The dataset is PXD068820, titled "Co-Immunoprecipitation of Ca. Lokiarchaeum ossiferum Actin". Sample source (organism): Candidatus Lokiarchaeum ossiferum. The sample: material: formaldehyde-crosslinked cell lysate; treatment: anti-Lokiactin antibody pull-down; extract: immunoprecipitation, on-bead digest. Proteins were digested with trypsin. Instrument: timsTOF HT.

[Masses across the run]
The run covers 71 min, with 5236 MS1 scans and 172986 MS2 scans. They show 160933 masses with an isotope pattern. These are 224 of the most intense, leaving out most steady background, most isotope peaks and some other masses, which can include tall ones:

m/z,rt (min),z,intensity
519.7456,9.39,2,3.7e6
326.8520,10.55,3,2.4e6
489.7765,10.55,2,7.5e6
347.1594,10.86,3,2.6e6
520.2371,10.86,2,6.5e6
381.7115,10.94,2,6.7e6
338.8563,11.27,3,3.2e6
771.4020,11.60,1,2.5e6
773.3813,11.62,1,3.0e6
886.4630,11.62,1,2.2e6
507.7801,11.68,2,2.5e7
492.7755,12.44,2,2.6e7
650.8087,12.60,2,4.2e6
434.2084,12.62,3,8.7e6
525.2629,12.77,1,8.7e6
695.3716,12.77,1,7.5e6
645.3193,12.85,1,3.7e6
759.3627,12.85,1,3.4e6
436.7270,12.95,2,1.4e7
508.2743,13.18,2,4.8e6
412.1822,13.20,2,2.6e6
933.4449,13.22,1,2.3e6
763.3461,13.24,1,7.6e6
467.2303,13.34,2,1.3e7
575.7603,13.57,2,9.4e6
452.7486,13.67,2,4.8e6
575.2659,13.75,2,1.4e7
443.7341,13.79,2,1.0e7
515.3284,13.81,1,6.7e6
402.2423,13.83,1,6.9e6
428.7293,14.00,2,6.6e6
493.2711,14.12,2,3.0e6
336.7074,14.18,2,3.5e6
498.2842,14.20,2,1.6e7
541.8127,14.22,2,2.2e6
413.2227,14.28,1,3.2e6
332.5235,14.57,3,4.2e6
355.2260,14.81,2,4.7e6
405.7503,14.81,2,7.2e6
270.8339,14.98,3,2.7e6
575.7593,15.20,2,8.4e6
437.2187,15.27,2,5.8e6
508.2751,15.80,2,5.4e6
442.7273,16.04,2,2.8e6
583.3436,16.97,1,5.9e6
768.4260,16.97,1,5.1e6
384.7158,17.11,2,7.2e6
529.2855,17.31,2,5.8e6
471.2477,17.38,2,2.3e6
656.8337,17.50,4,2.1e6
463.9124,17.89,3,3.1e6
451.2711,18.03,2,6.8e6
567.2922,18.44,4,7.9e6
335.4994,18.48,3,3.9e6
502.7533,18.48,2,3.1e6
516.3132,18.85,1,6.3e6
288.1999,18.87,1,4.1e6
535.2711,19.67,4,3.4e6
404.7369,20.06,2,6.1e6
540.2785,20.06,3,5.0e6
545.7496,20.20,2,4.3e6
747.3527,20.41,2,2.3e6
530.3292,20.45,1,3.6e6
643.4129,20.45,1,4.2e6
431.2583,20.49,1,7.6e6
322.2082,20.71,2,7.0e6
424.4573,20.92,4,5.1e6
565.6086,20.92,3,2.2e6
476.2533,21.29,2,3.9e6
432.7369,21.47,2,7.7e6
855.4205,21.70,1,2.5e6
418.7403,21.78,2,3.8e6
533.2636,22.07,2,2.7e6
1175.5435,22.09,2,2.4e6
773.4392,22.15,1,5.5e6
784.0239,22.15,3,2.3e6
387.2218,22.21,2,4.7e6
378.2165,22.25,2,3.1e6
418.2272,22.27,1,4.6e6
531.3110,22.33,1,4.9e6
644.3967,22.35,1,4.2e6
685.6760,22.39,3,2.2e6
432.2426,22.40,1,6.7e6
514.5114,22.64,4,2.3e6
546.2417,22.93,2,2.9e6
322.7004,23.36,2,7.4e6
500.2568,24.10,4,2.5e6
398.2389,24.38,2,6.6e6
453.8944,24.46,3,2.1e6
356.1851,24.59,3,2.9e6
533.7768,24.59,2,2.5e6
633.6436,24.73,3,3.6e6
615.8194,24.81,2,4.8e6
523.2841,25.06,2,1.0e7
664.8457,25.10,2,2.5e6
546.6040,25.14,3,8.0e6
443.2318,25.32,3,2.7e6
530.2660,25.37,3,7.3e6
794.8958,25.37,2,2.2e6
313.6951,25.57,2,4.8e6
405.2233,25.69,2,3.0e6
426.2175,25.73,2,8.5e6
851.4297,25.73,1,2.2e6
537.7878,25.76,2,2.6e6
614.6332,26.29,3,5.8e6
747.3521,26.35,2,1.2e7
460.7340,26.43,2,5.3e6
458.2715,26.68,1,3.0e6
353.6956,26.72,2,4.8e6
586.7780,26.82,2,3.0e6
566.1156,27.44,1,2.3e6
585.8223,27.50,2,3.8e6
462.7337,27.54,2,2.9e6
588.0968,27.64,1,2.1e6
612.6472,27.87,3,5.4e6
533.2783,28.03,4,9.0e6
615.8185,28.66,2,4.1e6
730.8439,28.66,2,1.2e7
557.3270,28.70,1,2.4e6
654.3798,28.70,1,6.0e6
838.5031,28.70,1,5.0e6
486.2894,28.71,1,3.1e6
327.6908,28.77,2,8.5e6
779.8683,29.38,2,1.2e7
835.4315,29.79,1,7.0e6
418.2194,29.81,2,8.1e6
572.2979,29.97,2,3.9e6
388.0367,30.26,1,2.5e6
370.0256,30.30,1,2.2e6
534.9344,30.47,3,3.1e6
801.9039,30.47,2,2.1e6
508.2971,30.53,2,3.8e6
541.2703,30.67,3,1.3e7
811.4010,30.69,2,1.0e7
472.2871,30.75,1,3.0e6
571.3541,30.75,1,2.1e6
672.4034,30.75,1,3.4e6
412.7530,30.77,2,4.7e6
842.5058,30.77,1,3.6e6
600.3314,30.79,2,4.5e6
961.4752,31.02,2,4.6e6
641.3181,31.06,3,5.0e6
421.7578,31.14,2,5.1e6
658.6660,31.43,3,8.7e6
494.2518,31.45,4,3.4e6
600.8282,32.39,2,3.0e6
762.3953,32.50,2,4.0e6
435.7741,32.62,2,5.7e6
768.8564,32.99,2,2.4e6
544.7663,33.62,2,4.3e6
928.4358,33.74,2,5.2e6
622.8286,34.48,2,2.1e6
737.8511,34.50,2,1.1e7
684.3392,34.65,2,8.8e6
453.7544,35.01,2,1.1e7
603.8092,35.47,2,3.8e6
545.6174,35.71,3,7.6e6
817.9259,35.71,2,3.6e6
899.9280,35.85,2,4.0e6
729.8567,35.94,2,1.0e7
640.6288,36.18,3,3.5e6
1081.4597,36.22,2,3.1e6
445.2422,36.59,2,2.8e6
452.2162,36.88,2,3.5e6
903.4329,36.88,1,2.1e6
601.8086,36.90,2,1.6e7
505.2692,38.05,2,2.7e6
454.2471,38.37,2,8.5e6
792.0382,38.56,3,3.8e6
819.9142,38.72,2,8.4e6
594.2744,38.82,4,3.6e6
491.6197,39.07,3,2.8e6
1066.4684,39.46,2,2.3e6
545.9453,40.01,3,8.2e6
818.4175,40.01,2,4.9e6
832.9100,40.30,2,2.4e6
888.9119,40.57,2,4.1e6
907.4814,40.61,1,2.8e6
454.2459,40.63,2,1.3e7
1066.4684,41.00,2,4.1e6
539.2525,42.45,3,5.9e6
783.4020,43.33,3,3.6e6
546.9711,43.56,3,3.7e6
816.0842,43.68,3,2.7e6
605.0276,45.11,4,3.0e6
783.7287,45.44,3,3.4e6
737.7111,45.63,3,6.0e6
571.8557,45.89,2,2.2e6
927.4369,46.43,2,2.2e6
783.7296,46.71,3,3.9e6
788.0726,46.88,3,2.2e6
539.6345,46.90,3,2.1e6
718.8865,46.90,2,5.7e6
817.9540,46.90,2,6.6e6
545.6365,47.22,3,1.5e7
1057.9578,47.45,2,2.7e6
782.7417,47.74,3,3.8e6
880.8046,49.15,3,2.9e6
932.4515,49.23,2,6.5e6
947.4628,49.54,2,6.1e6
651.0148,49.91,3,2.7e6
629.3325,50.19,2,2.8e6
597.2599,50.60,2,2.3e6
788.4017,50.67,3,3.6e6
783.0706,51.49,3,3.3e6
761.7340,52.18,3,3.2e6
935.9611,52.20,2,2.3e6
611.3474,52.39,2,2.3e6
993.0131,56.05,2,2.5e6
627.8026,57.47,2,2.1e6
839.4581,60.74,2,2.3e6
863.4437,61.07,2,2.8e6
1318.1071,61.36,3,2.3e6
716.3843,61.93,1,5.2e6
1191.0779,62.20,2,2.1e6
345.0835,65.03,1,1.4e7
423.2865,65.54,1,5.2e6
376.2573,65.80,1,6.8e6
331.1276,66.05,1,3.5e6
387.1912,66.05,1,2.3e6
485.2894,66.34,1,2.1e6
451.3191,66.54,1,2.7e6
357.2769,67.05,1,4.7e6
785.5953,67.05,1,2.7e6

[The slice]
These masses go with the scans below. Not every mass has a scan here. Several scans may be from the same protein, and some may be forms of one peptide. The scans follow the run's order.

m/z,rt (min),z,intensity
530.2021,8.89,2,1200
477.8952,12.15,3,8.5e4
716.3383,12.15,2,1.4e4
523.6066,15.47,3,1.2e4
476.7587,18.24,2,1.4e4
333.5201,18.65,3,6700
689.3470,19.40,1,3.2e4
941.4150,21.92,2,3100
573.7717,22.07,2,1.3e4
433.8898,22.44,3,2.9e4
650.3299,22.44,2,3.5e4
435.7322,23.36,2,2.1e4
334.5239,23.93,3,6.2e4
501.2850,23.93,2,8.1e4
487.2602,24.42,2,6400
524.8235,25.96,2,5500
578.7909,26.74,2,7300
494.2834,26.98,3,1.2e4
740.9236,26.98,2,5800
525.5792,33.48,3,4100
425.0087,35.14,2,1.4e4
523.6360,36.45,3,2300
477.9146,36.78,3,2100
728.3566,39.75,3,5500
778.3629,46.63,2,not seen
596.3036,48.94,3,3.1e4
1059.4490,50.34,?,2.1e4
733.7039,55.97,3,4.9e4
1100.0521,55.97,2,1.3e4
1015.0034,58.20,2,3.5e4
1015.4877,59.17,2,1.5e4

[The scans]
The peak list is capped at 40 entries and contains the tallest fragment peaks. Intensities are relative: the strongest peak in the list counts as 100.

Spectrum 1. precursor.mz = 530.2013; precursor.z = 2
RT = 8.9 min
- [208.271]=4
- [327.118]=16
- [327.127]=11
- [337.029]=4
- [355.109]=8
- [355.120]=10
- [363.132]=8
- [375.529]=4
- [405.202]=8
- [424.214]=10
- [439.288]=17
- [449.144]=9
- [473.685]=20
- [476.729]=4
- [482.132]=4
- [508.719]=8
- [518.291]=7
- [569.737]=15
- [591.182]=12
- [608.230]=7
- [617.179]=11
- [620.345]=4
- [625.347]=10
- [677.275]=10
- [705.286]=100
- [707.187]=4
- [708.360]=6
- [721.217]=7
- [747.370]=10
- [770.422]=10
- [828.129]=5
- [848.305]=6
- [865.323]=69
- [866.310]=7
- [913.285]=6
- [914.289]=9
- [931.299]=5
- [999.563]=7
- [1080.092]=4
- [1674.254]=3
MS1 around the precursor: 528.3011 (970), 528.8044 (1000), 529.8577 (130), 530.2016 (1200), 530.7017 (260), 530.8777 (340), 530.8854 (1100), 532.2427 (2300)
Ions assigned: 608.23 y5; 705.29 y6; 865.32 y7; 355.12 b3; 913.29 b8; 848.31 y7-NH3; 355.11 b6-H2O²⁺; 327.13 a3
Top candidate: GHC[Carbamidomethyl]PDC[Carbamidomethyl]GEK
How sure: probable
Also possible: none
From: protein-synthesizing GTPase (NEF87_003956, A0ABY6HYL8)

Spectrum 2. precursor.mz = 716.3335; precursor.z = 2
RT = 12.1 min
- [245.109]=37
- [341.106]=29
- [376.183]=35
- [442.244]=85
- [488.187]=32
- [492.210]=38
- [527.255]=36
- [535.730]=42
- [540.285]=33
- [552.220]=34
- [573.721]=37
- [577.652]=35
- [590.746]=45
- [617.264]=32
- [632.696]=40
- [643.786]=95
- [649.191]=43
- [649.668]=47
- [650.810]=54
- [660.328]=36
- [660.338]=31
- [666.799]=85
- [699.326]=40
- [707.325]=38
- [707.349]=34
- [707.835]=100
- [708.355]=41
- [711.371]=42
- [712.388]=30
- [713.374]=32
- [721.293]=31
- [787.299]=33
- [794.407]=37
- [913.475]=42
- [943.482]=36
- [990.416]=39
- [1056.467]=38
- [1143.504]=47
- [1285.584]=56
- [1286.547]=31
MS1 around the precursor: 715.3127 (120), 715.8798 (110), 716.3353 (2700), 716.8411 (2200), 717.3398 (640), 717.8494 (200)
Ions assigned: 376.18 y3; 721.29 y6; 666.80 y12²⁺; 442.24 b4; 711.37 b7; 1285.58 b12; 245.11 y2-NH3; 794.41 b8-H2O; 707.33 precursor-H2O²⁺; 707.84 precursor-NH3²⁺
Top candidate: VGREPATTEDNDK
How sure: probable
Also possible: none
From: Gelsolin-like domain-containing protein (NEF87_004609, A0ABY6HXS0)

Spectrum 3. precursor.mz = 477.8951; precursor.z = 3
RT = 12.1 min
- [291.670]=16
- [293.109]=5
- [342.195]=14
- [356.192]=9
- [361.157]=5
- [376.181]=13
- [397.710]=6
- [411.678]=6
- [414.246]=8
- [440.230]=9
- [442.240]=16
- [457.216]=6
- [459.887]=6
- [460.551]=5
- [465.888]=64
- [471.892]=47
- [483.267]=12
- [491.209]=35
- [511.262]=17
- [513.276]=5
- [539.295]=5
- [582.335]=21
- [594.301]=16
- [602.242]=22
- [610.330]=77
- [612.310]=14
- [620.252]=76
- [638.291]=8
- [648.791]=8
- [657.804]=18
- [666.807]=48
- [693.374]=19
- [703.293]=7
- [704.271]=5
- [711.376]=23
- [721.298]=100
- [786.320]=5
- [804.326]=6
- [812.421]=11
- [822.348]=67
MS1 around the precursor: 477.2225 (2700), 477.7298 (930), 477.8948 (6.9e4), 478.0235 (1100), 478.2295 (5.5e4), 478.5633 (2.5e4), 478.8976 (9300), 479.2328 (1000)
The same neutral mass as scan 2, at another charge and at about the same time. Shared peaks include that scan's b4, b7, y3, y6 and y12²⁺.
Ions assigned: 376.18 y3; 491.21 y4; 620.25 y5; 721.30 y6; 361.16 y6²⁺; 822.35 y7; 411.68 y7²⁺; 638.29 y11²⁺; 666.81 y12²⁺; 442.24 b4; 539.30 b5; 610.33 b6; 711.38 b7; 356.19 b7²⁺; 812.42 b8; 602.24 y5-H2O; 703.29 y6-H2O; 704.27 y6-NH3; 804.33 y7-H2O; 657.80 y12-H2O²⁺; 693.37 b7-H2O; 397.71 b8-H2O²⁺; 414.25 a4; 582.34 a6; 471.89 precursor-H2O³⁺
Top candidate: VGREPATTEDNDK
How sure: confident
Also possible: none
From: Gelsolin-like domain-containing protein (NEF87_004609, A0ABY6HXS0)

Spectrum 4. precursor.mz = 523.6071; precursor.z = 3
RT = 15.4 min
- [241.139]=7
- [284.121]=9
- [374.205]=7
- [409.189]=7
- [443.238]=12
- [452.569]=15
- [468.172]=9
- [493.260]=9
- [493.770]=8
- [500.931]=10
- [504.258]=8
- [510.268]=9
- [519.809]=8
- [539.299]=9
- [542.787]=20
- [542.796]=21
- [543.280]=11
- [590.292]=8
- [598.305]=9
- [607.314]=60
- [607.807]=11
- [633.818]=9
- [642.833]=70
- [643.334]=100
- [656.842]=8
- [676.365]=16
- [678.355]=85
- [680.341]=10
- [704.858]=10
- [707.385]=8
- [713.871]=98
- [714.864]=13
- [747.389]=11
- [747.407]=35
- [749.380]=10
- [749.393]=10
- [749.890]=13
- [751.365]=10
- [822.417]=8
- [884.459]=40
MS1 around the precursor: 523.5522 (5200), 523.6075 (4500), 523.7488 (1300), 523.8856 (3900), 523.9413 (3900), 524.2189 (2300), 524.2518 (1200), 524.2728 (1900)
Ions assigned: 539.30 y4; 676.37 y5; 747.41 y6; 374.21 y6²⁺; 884.46 y7; 542.80 y9²⁺; 607.31 y10²⁺; 642.83 y11²⁺; 678.36 y12²⁺; 452.57 y12³⁺; 713.87 y13²⁺; 749.39 y14²⁺; 822.42 b9; 598.31 y10-H2O²⁺; 633.82 y11-H2O²⁺; 704.86 y13-H2O²⁺; 643.33 y11²⁺ 13C; 749.89 y14²⁺ 13C
Top candidate: AAAAAETVHAHNHLR
How sure: confident
Also possible: none
From: Rubrerythrin (NEF87_000310, A0ABY6HKI0)

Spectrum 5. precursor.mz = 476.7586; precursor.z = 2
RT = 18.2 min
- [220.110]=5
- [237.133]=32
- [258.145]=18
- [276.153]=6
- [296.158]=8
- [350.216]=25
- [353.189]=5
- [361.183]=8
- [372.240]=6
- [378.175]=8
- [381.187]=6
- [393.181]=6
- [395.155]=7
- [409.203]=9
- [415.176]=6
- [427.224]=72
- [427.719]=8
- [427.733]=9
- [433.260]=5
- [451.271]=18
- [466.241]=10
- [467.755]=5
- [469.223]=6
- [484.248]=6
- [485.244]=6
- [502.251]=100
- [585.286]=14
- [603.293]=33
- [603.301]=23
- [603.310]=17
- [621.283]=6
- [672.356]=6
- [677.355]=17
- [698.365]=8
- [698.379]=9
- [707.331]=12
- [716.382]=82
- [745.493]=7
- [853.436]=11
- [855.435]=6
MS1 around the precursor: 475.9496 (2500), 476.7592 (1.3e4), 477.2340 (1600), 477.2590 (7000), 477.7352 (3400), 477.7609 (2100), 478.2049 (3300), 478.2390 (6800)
Ions assigned: 276.15 y2; 502.25 y4; 603.30 y5; 350.22 b3; 451.27 b4; 677.36 b6; 258.15 y2-H2O; 484.25 y4-H2O; 585.29 y5-H2O; 433.26 b4-H2O; 467.76 precursor-H2O²⁺
Top candidate: IVHTPEEK
How sure: likely
Also possible: none
From: Uncharacterized protein (NEF87_000902, A0ABY6HQF0), if the peptide is right

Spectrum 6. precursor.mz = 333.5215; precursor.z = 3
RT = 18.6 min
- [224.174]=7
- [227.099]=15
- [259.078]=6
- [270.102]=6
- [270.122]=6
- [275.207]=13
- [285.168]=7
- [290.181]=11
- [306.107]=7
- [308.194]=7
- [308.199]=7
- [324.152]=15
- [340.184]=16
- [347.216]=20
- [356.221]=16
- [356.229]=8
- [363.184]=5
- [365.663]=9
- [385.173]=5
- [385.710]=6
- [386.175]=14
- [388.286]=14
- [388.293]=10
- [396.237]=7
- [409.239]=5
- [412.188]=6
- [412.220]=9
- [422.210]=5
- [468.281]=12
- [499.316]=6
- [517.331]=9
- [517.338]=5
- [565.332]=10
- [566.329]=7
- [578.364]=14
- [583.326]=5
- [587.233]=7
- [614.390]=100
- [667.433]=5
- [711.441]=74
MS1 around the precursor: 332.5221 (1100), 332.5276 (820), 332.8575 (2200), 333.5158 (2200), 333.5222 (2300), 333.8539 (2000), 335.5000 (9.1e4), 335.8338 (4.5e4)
Ions assigned: 275.21 y2; 388.29 y3; 517.33 y4; 614.39 y5; 711.44 y6; 356.22 y6²⁺; 385.17 b4; 499.32 y4-H2O; 347.22 y6-H2O²⁺; 468.28 internal PELK; 565.33 internal PPELK
Top candidate: TDAPPELKK
How sure: confident
Also possible: none
From: Gelsolin-like domain-containing protein (NEF87_004609, A0ABY6HXS0)

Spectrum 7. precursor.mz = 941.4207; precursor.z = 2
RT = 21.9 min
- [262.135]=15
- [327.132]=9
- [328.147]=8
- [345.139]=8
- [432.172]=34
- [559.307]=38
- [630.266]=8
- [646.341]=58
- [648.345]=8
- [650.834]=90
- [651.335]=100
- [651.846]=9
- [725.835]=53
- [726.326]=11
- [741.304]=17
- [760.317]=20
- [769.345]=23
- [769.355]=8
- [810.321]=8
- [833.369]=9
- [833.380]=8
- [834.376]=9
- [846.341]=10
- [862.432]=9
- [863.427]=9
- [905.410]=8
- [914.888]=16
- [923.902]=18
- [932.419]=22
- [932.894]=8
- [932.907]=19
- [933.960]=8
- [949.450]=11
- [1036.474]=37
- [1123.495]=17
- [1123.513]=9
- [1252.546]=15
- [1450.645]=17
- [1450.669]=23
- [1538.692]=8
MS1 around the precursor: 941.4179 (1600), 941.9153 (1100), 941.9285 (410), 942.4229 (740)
Ions assigned: 262.14 y2; 559.31 y5; 646.34 y6; 862.43 y8; 949.45 y9; 1036.47 y10; 1123.51 y11; 1252.55 y12; 1450.65 y14; 725.84 y14²⁺; 769.35 y15²⁺; 833.38 y16²⁺; 345.14 b3; 432.17 b4; 630.27 b6; 846.34 b8; 327.13 b3-H2O; 741.30 b7-H2O; 932.42 precursor-H2O²⁺; 932.89 precursor-NH3²⁺; 328.15 internal PTE
Top candidate: ESQSPTESSSSESPSLDK
How sure: confident
Also possible: none
From: UvrABC system protein B (uvrB, A0ABY6HQP4)

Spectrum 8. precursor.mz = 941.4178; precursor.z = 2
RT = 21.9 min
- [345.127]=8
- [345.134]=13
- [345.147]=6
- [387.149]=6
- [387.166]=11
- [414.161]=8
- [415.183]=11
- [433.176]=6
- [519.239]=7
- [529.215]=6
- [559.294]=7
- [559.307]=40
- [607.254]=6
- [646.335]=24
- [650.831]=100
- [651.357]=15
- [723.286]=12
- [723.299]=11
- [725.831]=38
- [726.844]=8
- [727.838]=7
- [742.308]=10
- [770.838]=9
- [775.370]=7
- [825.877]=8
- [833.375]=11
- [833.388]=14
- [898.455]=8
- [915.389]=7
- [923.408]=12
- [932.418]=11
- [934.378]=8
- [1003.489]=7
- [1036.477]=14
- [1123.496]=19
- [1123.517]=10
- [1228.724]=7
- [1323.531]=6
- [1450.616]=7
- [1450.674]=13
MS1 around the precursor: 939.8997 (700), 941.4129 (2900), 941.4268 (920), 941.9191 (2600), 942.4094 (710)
The same precursor as scan 7 and at about the same time. Shared peaks include that scan's b3, y5, y6, y10, y11, y14, y14²⁺ and y16²⁺.
Ions assigned: 559.31 y5; 646.34 y6; 775.37 y7; 1036.48 y10; 1123.52 y11; 1450.67 y14; 725.83 y14²⁺; 833.38 y16²⁺; 345.15 b3; 529.22 b5; 1323.53 b13; 414.16 b4-H2O; 932.42 precursor-H2O²⁺; 415.18 internal SPTE
Top candidate: ESQSPTESSSSESPSLDK
How sure: confident
Also possible: none
From: UvrABC system protein B (uvrB, A0ABY6HQP4)

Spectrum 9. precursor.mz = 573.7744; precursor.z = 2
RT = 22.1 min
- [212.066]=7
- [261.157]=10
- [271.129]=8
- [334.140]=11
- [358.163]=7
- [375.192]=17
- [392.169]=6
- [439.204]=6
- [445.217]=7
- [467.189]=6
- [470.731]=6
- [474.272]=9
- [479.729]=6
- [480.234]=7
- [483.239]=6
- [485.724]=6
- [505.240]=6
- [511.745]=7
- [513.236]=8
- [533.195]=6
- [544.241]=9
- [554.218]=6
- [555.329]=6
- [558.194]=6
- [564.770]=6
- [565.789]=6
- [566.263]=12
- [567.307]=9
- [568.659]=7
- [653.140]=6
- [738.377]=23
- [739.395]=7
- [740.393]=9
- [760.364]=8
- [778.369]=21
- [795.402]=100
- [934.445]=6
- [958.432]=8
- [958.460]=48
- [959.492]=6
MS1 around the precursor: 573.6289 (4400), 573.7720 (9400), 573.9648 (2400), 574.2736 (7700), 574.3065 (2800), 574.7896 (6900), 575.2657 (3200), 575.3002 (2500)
Ions assigned: 261.16 y2; 375.19 y3; 474.27 y4; 738.38 y6; 795.40 y7; 958.46 y8; 479.73 y8²⁺; 778.37 y7-NH3; 470.73 y8-H2O²⁺; 334.14 b3-H2O; 554.22 b5-H2O; 564.77 precursor-H2O²⁺; 480.23 y8²⁺ 13C
Top candidate: STYGYTVNNK
How sure: confident
Also possible: none
From: proteasome endopeptidase complex (NEF87_002449, A0ABY6HRM8)

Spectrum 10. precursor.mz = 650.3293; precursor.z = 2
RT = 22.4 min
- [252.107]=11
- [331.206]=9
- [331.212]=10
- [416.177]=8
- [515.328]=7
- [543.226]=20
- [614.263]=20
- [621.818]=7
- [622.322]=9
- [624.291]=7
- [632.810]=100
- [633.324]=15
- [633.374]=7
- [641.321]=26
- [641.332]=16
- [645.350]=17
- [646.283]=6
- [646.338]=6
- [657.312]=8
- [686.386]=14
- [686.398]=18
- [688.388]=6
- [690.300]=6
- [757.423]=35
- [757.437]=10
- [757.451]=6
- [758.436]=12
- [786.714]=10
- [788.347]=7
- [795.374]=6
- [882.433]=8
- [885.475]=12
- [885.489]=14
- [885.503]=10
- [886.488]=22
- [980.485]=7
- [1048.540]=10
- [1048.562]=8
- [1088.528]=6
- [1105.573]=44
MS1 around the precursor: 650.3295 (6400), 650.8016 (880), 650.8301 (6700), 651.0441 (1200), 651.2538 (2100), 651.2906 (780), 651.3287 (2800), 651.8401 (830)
Ions assigned: 331.21 y3; 515.33 y5; 686.40 y7; 757.44 y8; 885.49 y9; 1048.56 y10; 1105.57 y11; 621.82 y12²⁺; 252.11 b3; 543.23 b5; 614.26 b6; 1088.53 y11-NH3; 641.32 precursor-H2O²⁺; 622.32 y12²⁺ 13C
Top candidate: GHGYQAGNAIVGR
How sure: confident
Also possible: none
From: Gelsolin-like domain-containing protein (NEF87_004609, A0ABY6HXS0)

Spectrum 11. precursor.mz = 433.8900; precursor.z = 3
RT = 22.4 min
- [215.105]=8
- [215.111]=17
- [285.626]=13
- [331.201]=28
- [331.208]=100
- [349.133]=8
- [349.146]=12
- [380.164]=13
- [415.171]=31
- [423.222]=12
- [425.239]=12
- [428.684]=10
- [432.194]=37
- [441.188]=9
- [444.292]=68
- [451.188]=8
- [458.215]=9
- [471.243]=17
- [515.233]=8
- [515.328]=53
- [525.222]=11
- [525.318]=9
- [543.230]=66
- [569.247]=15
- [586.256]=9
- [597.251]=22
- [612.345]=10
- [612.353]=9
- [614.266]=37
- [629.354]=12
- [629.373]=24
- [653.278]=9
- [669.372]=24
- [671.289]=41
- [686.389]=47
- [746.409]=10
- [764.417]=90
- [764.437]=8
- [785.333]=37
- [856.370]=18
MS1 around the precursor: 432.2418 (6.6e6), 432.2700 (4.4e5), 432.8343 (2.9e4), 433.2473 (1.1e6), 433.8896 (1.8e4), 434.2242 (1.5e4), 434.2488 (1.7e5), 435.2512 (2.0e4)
The same neutral mass as scan 10, in a different charge state and at about the same time. The peaks in common include that scan's b5, b6, y3, y5 and y7.
Ions assigned: 331.21 y3; 444.29 y4; 515.33 y5; 629.37 y6; 686.39 y7; 415.17 b4; 543.23 b5; 614.27 b6; 671.29 b7; 785.33 b8; 856.37 b9; 428.68 b9²⁺; 215.11 y2-NH3; 612.35 y6-NH3; 669.37 y7-NH3; 525.22 b5-H2O; 653.28 b7-H2O; 515.23 a5
Top candidate: GHGYQAGNAIVGR
How sure: confident
Also possible: none
From: Gelsolin-like domain-containing protein (NEF87_004609, A0ABY6HXS0)

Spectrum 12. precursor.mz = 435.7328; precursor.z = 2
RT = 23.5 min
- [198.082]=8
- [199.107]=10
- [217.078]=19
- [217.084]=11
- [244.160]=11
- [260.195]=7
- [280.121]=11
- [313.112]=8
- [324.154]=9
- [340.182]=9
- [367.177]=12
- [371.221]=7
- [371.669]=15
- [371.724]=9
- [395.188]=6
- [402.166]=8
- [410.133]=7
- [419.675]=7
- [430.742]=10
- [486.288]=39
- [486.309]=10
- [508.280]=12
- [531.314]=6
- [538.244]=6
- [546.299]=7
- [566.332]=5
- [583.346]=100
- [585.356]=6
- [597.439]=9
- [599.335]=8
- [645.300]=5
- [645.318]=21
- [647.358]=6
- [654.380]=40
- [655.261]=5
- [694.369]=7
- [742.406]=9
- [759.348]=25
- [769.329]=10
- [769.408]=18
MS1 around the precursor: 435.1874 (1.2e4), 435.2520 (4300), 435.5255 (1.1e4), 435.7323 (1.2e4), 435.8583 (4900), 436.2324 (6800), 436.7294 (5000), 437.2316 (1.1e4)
Compared with scan 6, this peptide measures about 128.09 Da lighter. Shifted by that mass: that scan's y3 to 260.20 (y2 here), y5 to 486.29 (y4 here), y6 to 583.35 (y5 here).
Ions assigned: 260.20 y2; 486.29 y4; 583.35 y5; 654.38 y6; 769.41 y7; 217.08 b2; 324.15 internal PPE; 395.19 internal APPE
Top candidate: TDAPPELK
How sure: confident
Also possible: none
From: Gelsolin-like domain-containing protein (NEF87_004609, A0ABY6HXS0)

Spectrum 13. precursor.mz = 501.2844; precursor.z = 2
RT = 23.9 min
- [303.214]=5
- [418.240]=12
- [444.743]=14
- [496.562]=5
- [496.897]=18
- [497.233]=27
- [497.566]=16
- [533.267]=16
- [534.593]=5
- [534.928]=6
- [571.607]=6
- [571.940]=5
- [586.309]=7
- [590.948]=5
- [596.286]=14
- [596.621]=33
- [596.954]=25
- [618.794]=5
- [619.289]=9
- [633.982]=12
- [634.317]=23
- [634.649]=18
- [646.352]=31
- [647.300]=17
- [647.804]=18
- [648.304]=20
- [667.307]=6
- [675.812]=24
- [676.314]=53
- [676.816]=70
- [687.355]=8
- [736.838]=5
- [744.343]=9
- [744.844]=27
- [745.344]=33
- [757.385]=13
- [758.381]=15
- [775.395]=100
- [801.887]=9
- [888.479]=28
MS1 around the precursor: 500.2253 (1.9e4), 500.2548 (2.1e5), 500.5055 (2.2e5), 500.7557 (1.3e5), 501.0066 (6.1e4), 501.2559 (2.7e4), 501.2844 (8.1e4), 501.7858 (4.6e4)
Ions assigned: 303.21 y2; 418.24 y3; 533.27 y4; 646.35 y5; 775.40 y6; 888.48 y7; 444.74 y7²⁺; 757.39 y6-H2O
Top candidate: IIEIDDRK
How sure: confident
Also possible: none
From: Gelsolin-like domain-containing protein (NEF87_004609, A0ABY6HXS0)

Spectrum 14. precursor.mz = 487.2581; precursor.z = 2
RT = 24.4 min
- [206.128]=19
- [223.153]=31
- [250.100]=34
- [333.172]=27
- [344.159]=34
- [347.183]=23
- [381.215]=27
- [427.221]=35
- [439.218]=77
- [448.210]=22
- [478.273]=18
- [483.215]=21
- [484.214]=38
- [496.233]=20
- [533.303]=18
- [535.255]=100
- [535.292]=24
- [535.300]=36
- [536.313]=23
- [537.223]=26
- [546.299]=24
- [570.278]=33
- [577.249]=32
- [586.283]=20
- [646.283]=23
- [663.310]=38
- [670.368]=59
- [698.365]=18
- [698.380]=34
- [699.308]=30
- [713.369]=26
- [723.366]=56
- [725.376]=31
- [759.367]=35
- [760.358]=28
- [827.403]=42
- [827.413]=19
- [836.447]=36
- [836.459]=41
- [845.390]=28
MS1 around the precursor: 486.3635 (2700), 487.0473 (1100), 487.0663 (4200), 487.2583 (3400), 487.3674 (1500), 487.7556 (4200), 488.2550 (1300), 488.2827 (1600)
Ions assigned: 439.22 y3; 496.23 y4; 723.37 y6; 836.45 y7; 478.27 b4; 535.30 b5; 698.37 b6; 827.40 b7; 347.18 b3-H2O; 223.15 a2; 670.37 a6
Top candidate: HLNLGYEK
How sure: confident
Also possible: none
From: phenylalanine--tRNA ligase (NEF87_002480, A0ABY6HRR1)

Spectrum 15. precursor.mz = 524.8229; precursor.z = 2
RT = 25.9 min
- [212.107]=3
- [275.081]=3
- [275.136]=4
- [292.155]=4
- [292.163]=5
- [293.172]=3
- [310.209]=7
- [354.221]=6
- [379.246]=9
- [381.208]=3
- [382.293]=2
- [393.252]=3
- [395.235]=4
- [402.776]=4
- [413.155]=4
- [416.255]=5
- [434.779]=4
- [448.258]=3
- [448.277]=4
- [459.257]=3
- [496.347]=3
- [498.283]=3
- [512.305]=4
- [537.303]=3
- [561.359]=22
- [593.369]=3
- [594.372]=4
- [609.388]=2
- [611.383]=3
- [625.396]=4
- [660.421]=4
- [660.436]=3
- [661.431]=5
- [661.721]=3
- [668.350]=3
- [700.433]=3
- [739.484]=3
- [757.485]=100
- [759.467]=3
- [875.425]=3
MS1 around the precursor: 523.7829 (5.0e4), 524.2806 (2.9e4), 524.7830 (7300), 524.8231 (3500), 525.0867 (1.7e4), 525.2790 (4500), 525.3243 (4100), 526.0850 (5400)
Ions assigned: 448.28 y4; 561.36 y5; 660.44 y6; 757.49 y7; 379.25 y7²⁺; 292.16 b2; 739.48 y7-H2O; 434.78 y8-NH3²⁺; 275.14 b2-NH3; 512.31 internal PVITT
Top candidate: YKPVITTVK
How sure: probable
Also possible: none
From: protein-synthesizing GTPase (NEF87_003956, A0ABY6HYL8)

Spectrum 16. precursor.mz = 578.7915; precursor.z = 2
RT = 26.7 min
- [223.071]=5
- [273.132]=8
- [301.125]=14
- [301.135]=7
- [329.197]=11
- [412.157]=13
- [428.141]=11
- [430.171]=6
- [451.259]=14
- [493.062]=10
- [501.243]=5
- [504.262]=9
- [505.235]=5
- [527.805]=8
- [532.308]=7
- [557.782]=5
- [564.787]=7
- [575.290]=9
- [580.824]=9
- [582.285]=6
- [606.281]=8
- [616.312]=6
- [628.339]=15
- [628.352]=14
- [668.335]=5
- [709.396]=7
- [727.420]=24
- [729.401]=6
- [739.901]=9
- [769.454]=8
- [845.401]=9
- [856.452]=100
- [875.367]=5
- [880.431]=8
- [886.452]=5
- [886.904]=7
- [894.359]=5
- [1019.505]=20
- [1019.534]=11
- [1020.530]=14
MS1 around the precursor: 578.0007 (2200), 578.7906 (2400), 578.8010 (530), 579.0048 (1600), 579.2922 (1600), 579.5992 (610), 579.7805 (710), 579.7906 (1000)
Ions assigned: 329.20 y3; 628.34 y6; 727.42 y7; 856.45 y8; 1019.51 y9; 301.13 b2; 430.17 b3; 709.40 y7-H2O; 412.16 b3-H2O; 273.13 a2
Top candidate: HYEVGIEGPR
How sure: confident
Also possible: none
From: phenylalanine--tRNA ligase (NEF87_002480, A0ABY6HRR1)

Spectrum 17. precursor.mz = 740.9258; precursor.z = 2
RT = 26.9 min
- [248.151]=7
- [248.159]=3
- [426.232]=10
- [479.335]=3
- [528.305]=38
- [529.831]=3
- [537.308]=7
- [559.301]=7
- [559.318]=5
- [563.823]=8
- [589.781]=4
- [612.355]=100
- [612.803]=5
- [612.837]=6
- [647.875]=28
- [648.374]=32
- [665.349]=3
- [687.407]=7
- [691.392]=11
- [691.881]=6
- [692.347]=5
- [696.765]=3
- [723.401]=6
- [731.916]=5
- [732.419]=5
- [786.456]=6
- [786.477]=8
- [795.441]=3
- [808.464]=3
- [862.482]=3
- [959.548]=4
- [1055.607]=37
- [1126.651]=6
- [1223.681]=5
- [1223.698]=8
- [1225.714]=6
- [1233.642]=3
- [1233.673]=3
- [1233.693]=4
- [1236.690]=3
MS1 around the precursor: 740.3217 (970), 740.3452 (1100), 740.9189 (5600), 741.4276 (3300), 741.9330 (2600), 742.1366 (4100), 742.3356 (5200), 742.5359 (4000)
Ions assigned: 248.16 y2; 559.30 y5; 687.41 y6; 786.48 y7; 1055.61 y10; 528.31 y10²⁺; 1126.65 y11; 563.82 y11²⁺; 1223.70 y12; 612.36 y12²⁺; 647.88 y13²⁺; 691.39 y14²⁺; 426.23 b5; 1233.69 b13; 731.92 precursor-H2O²⁺; 732.42 precursor-NH3²⁺; 537.31 internal PAPTAV; 648.37 y13²⁺ 13C
Top candidate: VSAPAPTAVKPVDTK
How sure: confident
Also possible: none
From: Gelsolin-like domain-containing protein (NEF87_004609, A0ABY6HXS0)

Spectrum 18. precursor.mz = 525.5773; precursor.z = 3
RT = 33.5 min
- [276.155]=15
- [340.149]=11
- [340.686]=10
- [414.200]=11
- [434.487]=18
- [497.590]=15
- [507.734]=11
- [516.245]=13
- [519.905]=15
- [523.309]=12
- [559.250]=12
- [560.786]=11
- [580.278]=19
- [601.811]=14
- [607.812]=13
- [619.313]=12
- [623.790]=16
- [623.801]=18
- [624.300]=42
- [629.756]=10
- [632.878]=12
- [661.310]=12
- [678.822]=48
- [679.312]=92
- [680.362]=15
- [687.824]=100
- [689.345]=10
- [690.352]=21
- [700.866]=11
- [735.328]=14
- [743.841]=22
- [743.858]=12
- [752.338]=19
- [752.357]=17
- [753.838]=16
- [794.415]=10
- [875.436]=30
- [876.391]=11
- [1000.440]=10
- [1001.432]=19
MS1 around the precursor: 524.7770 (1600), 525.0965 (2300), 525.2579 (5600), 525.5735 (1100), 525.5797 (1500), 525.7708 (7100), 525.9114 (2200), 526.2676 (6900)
Ions assigned: 276.16 y2; 689.35 y6; 580.28 y9²⁺; 623.80 y10²⁺; 687.82 y11²⁺; 678.82 y11-H2O²⁺; 679.31 y11-NH3²⁺; 519.91 precursor-NH3³⁺; 414.20 internal ANEV
Top candidate: AEQSFHWANEVEK
How sure: confident
Also possible: none
From: Rubrerythrin (NEF87_000310, A0ABY6HKI0)

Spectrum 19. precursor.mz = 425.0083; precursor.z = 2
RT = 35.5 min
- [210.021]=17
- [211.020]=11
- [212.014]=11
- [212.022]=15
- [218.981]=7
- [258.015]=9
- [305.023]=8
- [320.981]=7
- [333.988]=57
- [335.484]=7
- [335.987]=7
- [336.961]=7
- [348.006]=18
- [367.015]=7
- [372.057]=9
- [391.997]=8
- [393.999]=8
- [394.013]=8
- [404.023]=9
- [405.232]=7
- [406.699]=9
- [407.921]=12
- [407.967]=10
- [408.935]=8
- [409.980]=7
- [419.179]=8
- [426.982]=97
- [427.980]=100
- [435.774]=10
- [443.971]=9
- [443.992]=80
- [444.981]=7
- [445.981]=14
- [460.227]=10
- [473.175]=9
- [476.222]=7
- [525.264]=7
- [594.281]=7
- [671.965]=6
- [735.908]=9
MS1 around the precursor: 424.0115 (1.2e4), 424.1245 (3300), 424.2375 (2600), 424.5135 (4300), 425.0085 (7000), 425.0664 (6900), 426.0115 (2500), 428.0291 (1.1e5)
Ions assigned: nothing assigned
Top candidate: unidentified

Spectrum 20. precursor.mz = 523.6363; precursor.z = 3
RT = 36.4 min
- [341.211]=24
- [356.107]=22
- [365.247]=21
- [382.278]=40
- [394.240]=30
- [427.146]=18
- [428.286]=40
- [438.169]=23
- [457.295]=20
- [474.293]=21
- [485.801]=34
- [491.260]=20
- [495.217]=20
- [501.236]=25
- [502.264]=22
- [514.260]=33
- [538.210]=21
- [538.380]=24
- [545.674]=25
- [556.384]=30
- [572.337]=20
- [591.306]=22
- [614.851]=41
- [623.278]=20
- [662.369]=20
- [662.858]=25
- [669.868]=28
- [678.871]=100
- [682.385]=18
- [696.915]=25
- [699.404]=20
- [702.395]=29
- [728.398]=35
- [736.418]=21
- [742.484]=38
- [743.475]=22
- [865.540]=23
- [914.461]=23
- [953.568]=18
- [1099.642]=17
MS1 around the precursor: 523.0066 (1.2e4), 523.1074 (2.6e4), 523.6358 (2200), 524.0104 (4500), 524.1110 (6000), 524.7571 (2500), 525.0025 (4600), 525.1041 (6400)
Ions assigned: 428.29 y4; 556.38 y5; 742.48 y7; 485.80 y9²⁺; 1099.64 y10; 614.85 y11²⁺; 678.87 y13²⁺; 914.46 b9; 953.57 y9-NH3; 669.87 y13-H2O²⁺
Top candidate: VLGAEEDISVKPIAK
How sure: confident
Also possible: none
From: protein-synthesizing GTPase (NEF87_003956, A0ABY6HYL8)

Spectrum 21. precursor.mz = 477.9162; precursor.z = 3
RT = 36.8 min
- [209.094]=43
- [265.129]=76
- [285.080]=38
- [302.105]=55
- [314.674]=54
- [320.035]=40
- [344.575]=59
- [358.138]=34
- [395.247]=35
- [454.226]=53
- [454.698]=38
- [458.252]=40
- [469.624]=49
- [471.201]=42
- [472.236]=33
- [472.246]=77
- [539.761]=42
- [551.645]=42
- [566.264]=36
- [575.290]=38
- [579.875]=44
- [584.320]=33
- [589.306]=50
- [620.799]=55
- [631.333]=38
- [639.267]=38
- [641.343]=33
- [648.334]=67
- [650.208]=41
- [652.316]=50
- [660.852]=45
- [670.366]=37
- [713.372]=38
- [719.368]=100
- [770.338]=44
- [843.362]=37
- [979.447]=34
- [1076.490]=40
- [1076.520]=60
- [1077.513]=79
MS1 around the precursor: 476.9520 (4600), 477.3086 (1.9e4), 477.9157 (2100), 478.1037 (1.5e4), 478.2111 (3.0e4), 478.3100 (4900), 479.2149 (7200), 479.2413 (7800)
Ions assigned: 648.33 y5; 719.37 y6; 979.45 y8; 1076.52 y9; 584.32 b5; 713.37 b6; 472.24 precursor-NH3³⁺
Top candidate: LNKPMEAWDLSK
How sure: probable
Also possible: none
From: phenylalanine--tRNA ligase (NEF87_002480, A0ABY6HRR1)

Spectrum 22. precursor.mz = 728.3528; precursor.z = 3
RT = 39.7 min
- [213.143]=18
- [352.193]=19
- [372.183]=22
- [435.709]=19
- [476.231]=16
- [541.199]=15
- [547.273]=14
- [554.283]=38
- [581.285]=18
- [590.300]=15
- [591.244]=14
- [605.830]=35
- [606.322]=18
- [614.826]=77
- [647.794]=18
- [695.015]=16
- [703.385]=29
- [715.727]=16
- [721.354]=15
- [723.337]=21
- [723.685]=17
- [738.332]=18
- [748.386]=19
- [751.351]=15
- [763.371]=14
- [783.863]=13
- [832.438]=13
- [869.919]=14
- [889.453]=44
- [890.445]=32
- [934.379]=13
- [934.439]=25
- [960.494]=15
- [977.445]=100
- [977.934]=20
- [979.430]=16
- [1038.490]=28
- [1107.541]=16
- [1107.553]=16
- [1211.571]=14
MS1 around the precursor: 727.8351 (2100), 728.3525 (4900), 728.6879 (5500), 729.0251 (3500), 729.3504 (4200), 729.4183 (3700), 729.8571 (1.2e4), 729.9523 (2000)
Ions assigned: 703.39 y6; 352.19 y6²⁺; 832.44 y7; 889.45 y8; 960.49 y9; 1107.55 y10; 554.28 y10²⁺; 977.45 y18²⁺; 647.79 b12²⁺; 581.29 y11-NH3²⁺
Top candidate: TKSEEDLMAAFAGESQANRK
How sure: probable
Also possible: none
From: Rubrerythrin (NEF87_000310, A0ABY6HKI0)

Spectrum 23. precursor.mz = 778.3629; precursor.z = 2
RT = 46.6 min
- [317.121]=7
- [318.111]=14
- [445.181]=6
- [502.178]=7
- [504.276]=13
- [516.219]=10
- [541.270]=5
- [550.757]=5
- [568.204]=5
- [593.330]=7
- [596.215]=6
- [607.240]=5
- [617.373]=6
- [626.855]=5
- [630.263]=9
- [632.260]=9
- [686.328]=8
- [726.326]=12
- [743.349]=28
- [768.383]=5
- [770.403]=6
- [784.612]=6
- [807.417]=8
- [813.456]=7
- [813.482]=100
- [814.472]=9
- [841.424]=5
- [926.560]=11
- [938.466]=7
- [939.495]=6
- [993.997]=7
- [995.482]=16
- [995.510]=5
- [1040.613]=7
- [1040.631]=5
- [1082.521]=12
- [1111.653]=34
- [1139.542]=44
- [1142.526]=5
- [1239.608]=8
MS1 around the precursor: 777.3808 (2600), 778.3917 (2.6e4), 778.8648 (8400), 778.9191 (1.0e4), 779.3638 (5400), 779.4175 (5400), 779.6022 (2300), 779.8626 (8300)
Ions assigned: 593.33 y5; 807.42 y7; 938.47 y8; 995.48 y9; 1082.52 y10; 1139.54 y11; 318.11 b3
Top candidate: DAMVGSGMDVMTITK
How sure: confident
Also possible: none
From: proteasome endopeptidase complex (NEF87_002449, A0ABY6HRM8)

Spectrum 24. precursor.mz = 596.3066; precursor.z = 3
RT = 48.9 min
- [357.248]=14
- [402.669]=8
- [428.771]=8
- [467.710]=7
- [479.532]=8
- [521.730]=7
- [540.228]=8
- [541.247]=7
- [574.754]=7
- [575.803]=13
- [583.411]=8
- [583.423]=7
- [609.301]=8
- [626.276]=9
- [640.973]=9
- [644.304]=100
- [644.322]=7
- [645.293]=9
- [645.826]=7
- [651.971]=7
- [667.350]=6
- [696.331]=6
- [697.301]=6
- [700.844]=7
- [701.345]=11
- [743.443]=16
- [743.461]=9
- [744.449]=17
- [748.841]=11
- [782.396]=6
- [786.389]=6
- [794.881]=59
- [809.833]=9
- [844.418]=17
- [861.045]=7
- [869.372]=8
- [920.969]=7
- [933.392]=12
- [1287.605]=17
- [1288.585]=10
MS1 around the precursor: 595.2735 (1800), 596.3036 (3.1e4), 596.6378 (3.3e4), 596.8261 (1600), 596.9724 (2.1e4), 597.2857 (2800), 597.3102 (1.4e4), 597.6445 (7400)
Ions assigned: nothing assigned
Top candidate: unknown

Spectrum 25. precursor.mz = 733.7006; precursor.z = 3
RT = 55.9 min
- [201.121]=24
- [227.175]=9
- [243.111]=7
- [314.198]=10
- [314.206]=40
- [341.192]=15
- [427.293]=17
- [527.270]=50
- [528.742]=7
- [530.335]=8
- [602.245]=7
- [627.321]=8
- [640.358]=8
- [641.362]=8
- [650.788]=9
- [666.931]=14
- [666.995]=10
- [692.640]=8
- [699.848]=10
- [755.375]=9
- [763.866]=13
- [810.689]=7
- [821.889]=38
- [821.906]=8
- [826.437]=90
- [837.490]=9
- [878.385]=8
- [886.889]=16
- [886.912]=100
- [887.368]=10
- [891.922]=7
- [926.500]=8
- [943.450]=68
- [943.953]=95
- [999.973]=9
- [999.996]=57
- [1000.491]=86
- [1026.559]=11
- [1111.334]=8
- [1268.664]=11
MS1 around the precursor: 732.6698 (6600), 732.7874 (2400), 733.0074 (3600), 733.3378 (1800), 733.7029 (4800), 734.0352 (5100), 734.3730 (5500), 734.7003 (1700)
Ions assigned: 341.19 y3; 527.27 y4; 640.36 y5; 826.44 y6; 1026.56 y8; 1268.66 y10; 763.87 y12²⁺; 886.91 y14²⁺; 943.45 y15²⁺; 1000.00 y16²⁺; 667.00 y16³⁺; 201.12 b2; 314.21 b3; 427.29 b4; 878.39 y14-NH3²⁺; 227.18 internal II; 243.11 internal NQ; 943.95 y15²⁺ 13C; 1000.49 y16²⁺ 13C
Top candidate: SIIIMDEENQTVWLWHGK
How sure: confident
Also possible: none
From: Gelsolin-like domain-containing protein (NEF87_004609, A0ABY6HXS0)

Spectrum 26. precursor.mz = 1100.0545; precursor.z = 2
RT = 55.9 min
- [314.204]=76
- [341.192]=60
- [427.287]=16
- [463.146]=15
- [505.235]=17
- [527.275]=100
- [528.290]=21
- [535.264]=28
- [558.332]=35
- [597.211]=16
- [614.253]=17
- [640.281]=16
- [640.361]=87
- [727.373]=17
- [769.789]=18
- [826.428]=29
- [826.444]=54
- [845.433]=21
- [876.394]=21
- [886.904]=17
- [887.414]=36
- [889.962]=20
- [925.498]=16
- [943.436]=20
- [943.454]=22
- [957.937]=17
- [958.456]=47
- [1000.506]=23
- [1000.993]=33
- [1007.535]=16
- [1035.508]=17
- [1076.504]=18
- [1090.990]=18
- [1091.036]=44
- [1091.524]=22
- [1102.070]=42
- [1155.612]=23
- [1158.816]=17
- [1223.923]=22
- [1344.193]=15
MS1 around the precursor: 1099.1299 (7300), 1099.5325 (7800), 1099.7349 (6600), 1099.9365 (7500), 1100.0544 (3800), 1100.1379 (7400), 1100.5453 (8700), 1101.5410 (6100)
The same neutral mass as scan 25, in a different charge state and at about the same time. The peaks in common include that scan's b3, b4, y3, y4, y5, y6, y14²⁺ and y15²⁺.
Ions assigned: 341.19 y3; 527.28 y4; 640.36 y5; 826.44 y6; 925.50 y7; 886.90 y14²⁺; 943.45 y15²⁺; 314.20 b3; 427.29 b4; 558.33 b5; 1091.04 precursor-H2O²⁺; 1091.52 precursor-NH3²⁺
Top candidate: SIIIMDEENQTVWLWHGK
How sure: probable
Also possible: none
From: Gelsolin-like domain-containing protein (NEF87_004609, A0ABY6HXS0)

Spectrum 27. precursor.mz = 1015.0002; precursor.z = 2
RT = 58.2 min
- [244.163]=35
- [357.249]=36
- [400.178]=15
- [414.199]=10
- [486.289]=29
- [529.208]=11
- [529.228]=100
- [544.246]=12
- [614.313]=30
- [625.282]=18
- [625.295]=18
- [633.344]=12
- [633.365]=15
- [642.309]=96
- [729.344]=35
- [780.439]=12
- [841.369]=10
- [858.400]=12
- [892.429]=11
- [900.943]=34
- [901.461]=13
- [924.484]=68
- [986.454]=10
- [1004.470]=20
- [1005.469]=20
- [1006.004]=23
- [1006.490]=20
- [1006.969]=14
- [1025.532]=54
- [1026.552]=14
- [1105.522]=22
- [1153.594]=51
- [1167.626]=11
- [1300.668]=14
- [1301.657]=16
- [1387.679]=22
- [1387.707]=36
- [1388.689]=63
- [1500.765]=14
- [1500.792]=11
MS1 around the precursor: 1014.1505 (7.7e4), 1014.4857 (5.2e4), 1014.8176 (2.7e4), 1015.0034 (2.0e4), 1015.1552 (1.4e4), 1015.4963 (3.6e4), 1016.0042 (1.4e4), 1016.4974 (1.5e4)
Ions assigned: 244.16 y2; 357.25 y3; 486.29 y4; 633.37 y5; 780.44 y6; 924.48 y8; 1025.53 y9; 1153.59 y10; 1300.67 y11; 1387.68 y12; 1500.77 y13; 900.94 y16²⁺; 400.18 b4; 529.23 b5; 642.31 b6; 729.34 b7; 1004.47 b9; 1105.52 b10; 892.43 y16-NH3²⁺; 625.28 b6-NH3; 858.40 b8-H2O; 986.45 b9-H2O; 614.31 a6; 1006.00 precursor-H2O²⁺; 1006.49 precursor-NH3²⁺; 414.20 internal NGEI; 1005.47 b9 13C
Top candidate: VENGEISFQTGSFFEIPK
How sure: confident
Also possible: none
From: Gelsolin-like domain-containing protein (NEF87_004609, A0ABY6HXS0)

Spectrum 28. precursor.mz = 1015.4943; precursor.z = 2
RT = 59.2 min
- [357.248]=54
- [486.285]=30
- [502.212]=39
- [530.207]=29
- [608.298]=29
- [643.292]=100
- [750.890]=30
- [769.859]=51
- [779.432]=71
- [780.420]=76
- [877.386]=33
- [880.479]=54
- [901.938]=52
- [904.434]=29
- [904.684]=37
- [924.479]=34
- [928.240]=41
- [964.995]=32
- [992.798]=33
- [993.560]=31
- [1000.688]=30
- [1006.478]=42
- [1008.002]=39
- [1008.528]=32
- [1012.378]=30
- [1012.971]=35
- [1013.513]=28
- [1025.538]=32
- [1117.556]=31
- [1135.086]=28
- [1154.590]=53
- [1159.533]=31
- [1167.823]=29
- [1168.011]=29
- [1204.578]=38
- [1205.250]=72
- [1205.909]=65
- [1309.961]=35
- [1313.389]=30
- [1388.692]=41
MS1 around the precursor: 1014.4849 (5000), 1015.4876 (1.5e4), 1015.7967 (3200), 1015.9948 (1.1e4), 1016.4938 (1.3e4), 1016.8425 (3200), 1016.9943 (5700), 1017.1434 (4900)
Compared with scan 27, this peptide measures about 0.99 Da heavier. Recurring here: scan 27's y3, y4, y8 and y9. Shifted by that mass: scan 27's b5 to 530.21, b6 to 643.29.
Ions assigned: 357.25 y3; 486.29 y4; 780.42 y6; 924.48 y8; 1025.54 y9; 750.89 y13²⁺; 530.21 b5; 643.29 b6; 877.39 b8; 502.21 a5; 1006.48 precursor-H2O²⁺
Top candidate: VEN[Deamidated]GEISFQTGSFFEIPK
How sure: likely
Also possible: none
From: Gelsolin-like domain-containing protein (NEF87_004609, A0ABY6HXS0), if the peptide is right

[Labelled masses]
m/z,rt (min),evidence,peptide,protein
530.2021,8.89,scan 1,GHC[Carbamidomethyl]PDC[Carbamidomethyl]GEK,protein-synthesizing GTPase (A0ABY6HYL8)
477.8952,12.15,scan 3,VGREPATTEDNDK,Gelsolin-like domain-containing protein (A0ABY6HXS0)
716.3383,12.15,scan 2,VGREPATTEDNDK,Gelsolin-like domain-containing protein (A0ABY6HXS0)
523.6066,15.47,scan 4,AAAAAETVHAHNHLR,Rubrerythrin (A0ABY6HKI0)
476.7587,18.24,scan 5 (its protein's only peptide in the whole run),IVHTPEEK (uncertain),"Uncharacterized protein (A0ABY6HQF0), if the peptide is right (rests on one peptide)"
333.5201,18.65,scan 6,TDAPPELKK,Gelsolin-like domain-containing protein (A0ABY6HXS0)
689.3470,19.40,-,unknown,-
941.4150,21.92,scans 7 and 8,ESQSPTESSSSESPSLDK,uvrB
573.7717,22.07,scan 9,STYGYTVNNK,proteasome endopeptidase complex (A0ABY6HRM8)
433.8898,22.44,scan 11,GHGYQAGNAIVGR,Gelsolin-like domain-containing protein (A0ABY6HXS0)
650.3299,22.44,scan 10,GHGYQAGNAIVGR,Gelsolin-like domain-containing protein (A0ABY6HXS0)
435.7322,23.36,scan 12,TDAPPELK,Gelsolin-like domain-containing protein (A0ABY6HXS0)
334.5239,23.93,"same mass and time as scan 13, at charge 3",IIEIDDRK,Gelsolin-like domain-containing protein (A0ABY6HXS0)
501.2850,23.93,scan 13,IIEIDDRK,Gelsolin-like domain-containing protein (A0ABY6HXS0)
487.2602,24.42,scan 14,HLNLGYEK,phenylalanine--tRNA ligase (A0ABY6HRR1)
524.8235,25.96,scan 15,YKPVITTVK,protein-synthesizing GTPase (A0ABY6HYL8)
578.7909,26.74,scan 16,HYEVGIEGPR,phenylalanine--tRNA ligase (A0ABY6HRR1)
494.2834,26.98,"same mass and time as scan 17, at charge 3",VSAPAPTAVKPVDTK,Gelsolin-like domain-containing protein (A0ABY6HXS0)
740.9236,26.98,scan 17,VSAPAPTAVKPVDTK,Gelsolin-like domain-containing protein (A0ABY6HXS0)
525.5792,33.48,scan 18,AEQSFHWANEVEK,Rubrerythrin (A0ABY6HKI0)
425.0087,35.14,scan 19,unknown,-
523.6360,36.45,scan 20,VLGAEEDISVKPIAK,protein-synthesizing GTPase (A0ABY6HYL8)
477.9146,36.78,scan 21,LNKPMEAWDLSK,phenylalanine--tRNA ligase (A0ABY6HRR1)
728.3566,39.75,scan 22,TKSEEDLMAAFAGESQANRK,Rubrerythrin (A0ABY6HKI0)
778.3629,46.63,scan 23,DAMVGSGMDVMTITK,proteasome endopeptidase complex (A0ABY6HRM8)
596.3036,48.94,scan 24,unknown,-
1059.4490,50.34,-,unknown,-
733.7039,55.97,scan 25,SIIIMDEENQTVWLWHGK,Gelsolin-like domain-containing protein (A0ABY6HXS0)
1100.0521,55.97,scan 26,SIIIMDEENQTVWLWHGK,Gelsolin-like domain-containing protein (A0ABY6HXS0)
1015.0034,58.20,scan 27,VENGEISFQTGSFFEIPK,Gelsolin-like domain-containing protein (A0ABY6HXS0)
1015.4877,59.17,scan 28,VEN[Deamidated]GEISFQTGSFFEIPK (uncertain),"Gelsolin-like domain-containing protein (A0ABY6HXS0), if the peptide is right"

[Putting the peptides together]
- Scans 1, 15 and 20: 3 peptides of protein-synthesizing GTPase (NEF87_003956, A0ABY6HYL8). These scans cover residues 135-143, 330-338 and 400-414 of its 476 residues.
- Scans 2, 3, 6, 10, 11, 12, 13, 17, 25, 26 and 27: 8 peptides of Gelsolin-like domain-containing protein (NEF87_004609, A0ABY6HXS0). These scans cover residues 34-51, 70-82, 87-107, 143-166 and 210-227 of its 240 residues. Scan 28 may belong here too.
- Scans 4, 18 and 22: 3 peptides of Rubrerythrin (NEF87_000310, A0ABY6HKI0). These scans cover residues 2-21, 43-57 and 99-111 of its 167 residues.
- Scans 9 and 23: 2 peptides of proteasome endopeptidase complex (NEF87_002449, A0ABY6HRM8). These scans cover residues 28-37 and 178-192 of its 207 residues.
- Scans 14, 16 and 21: 3 peptides of phenylalanine--tRNA ligase (NEF87_002480, A0ABY6HRR1). These scans cover residues 24-43 and 243-252 of its 524 residues.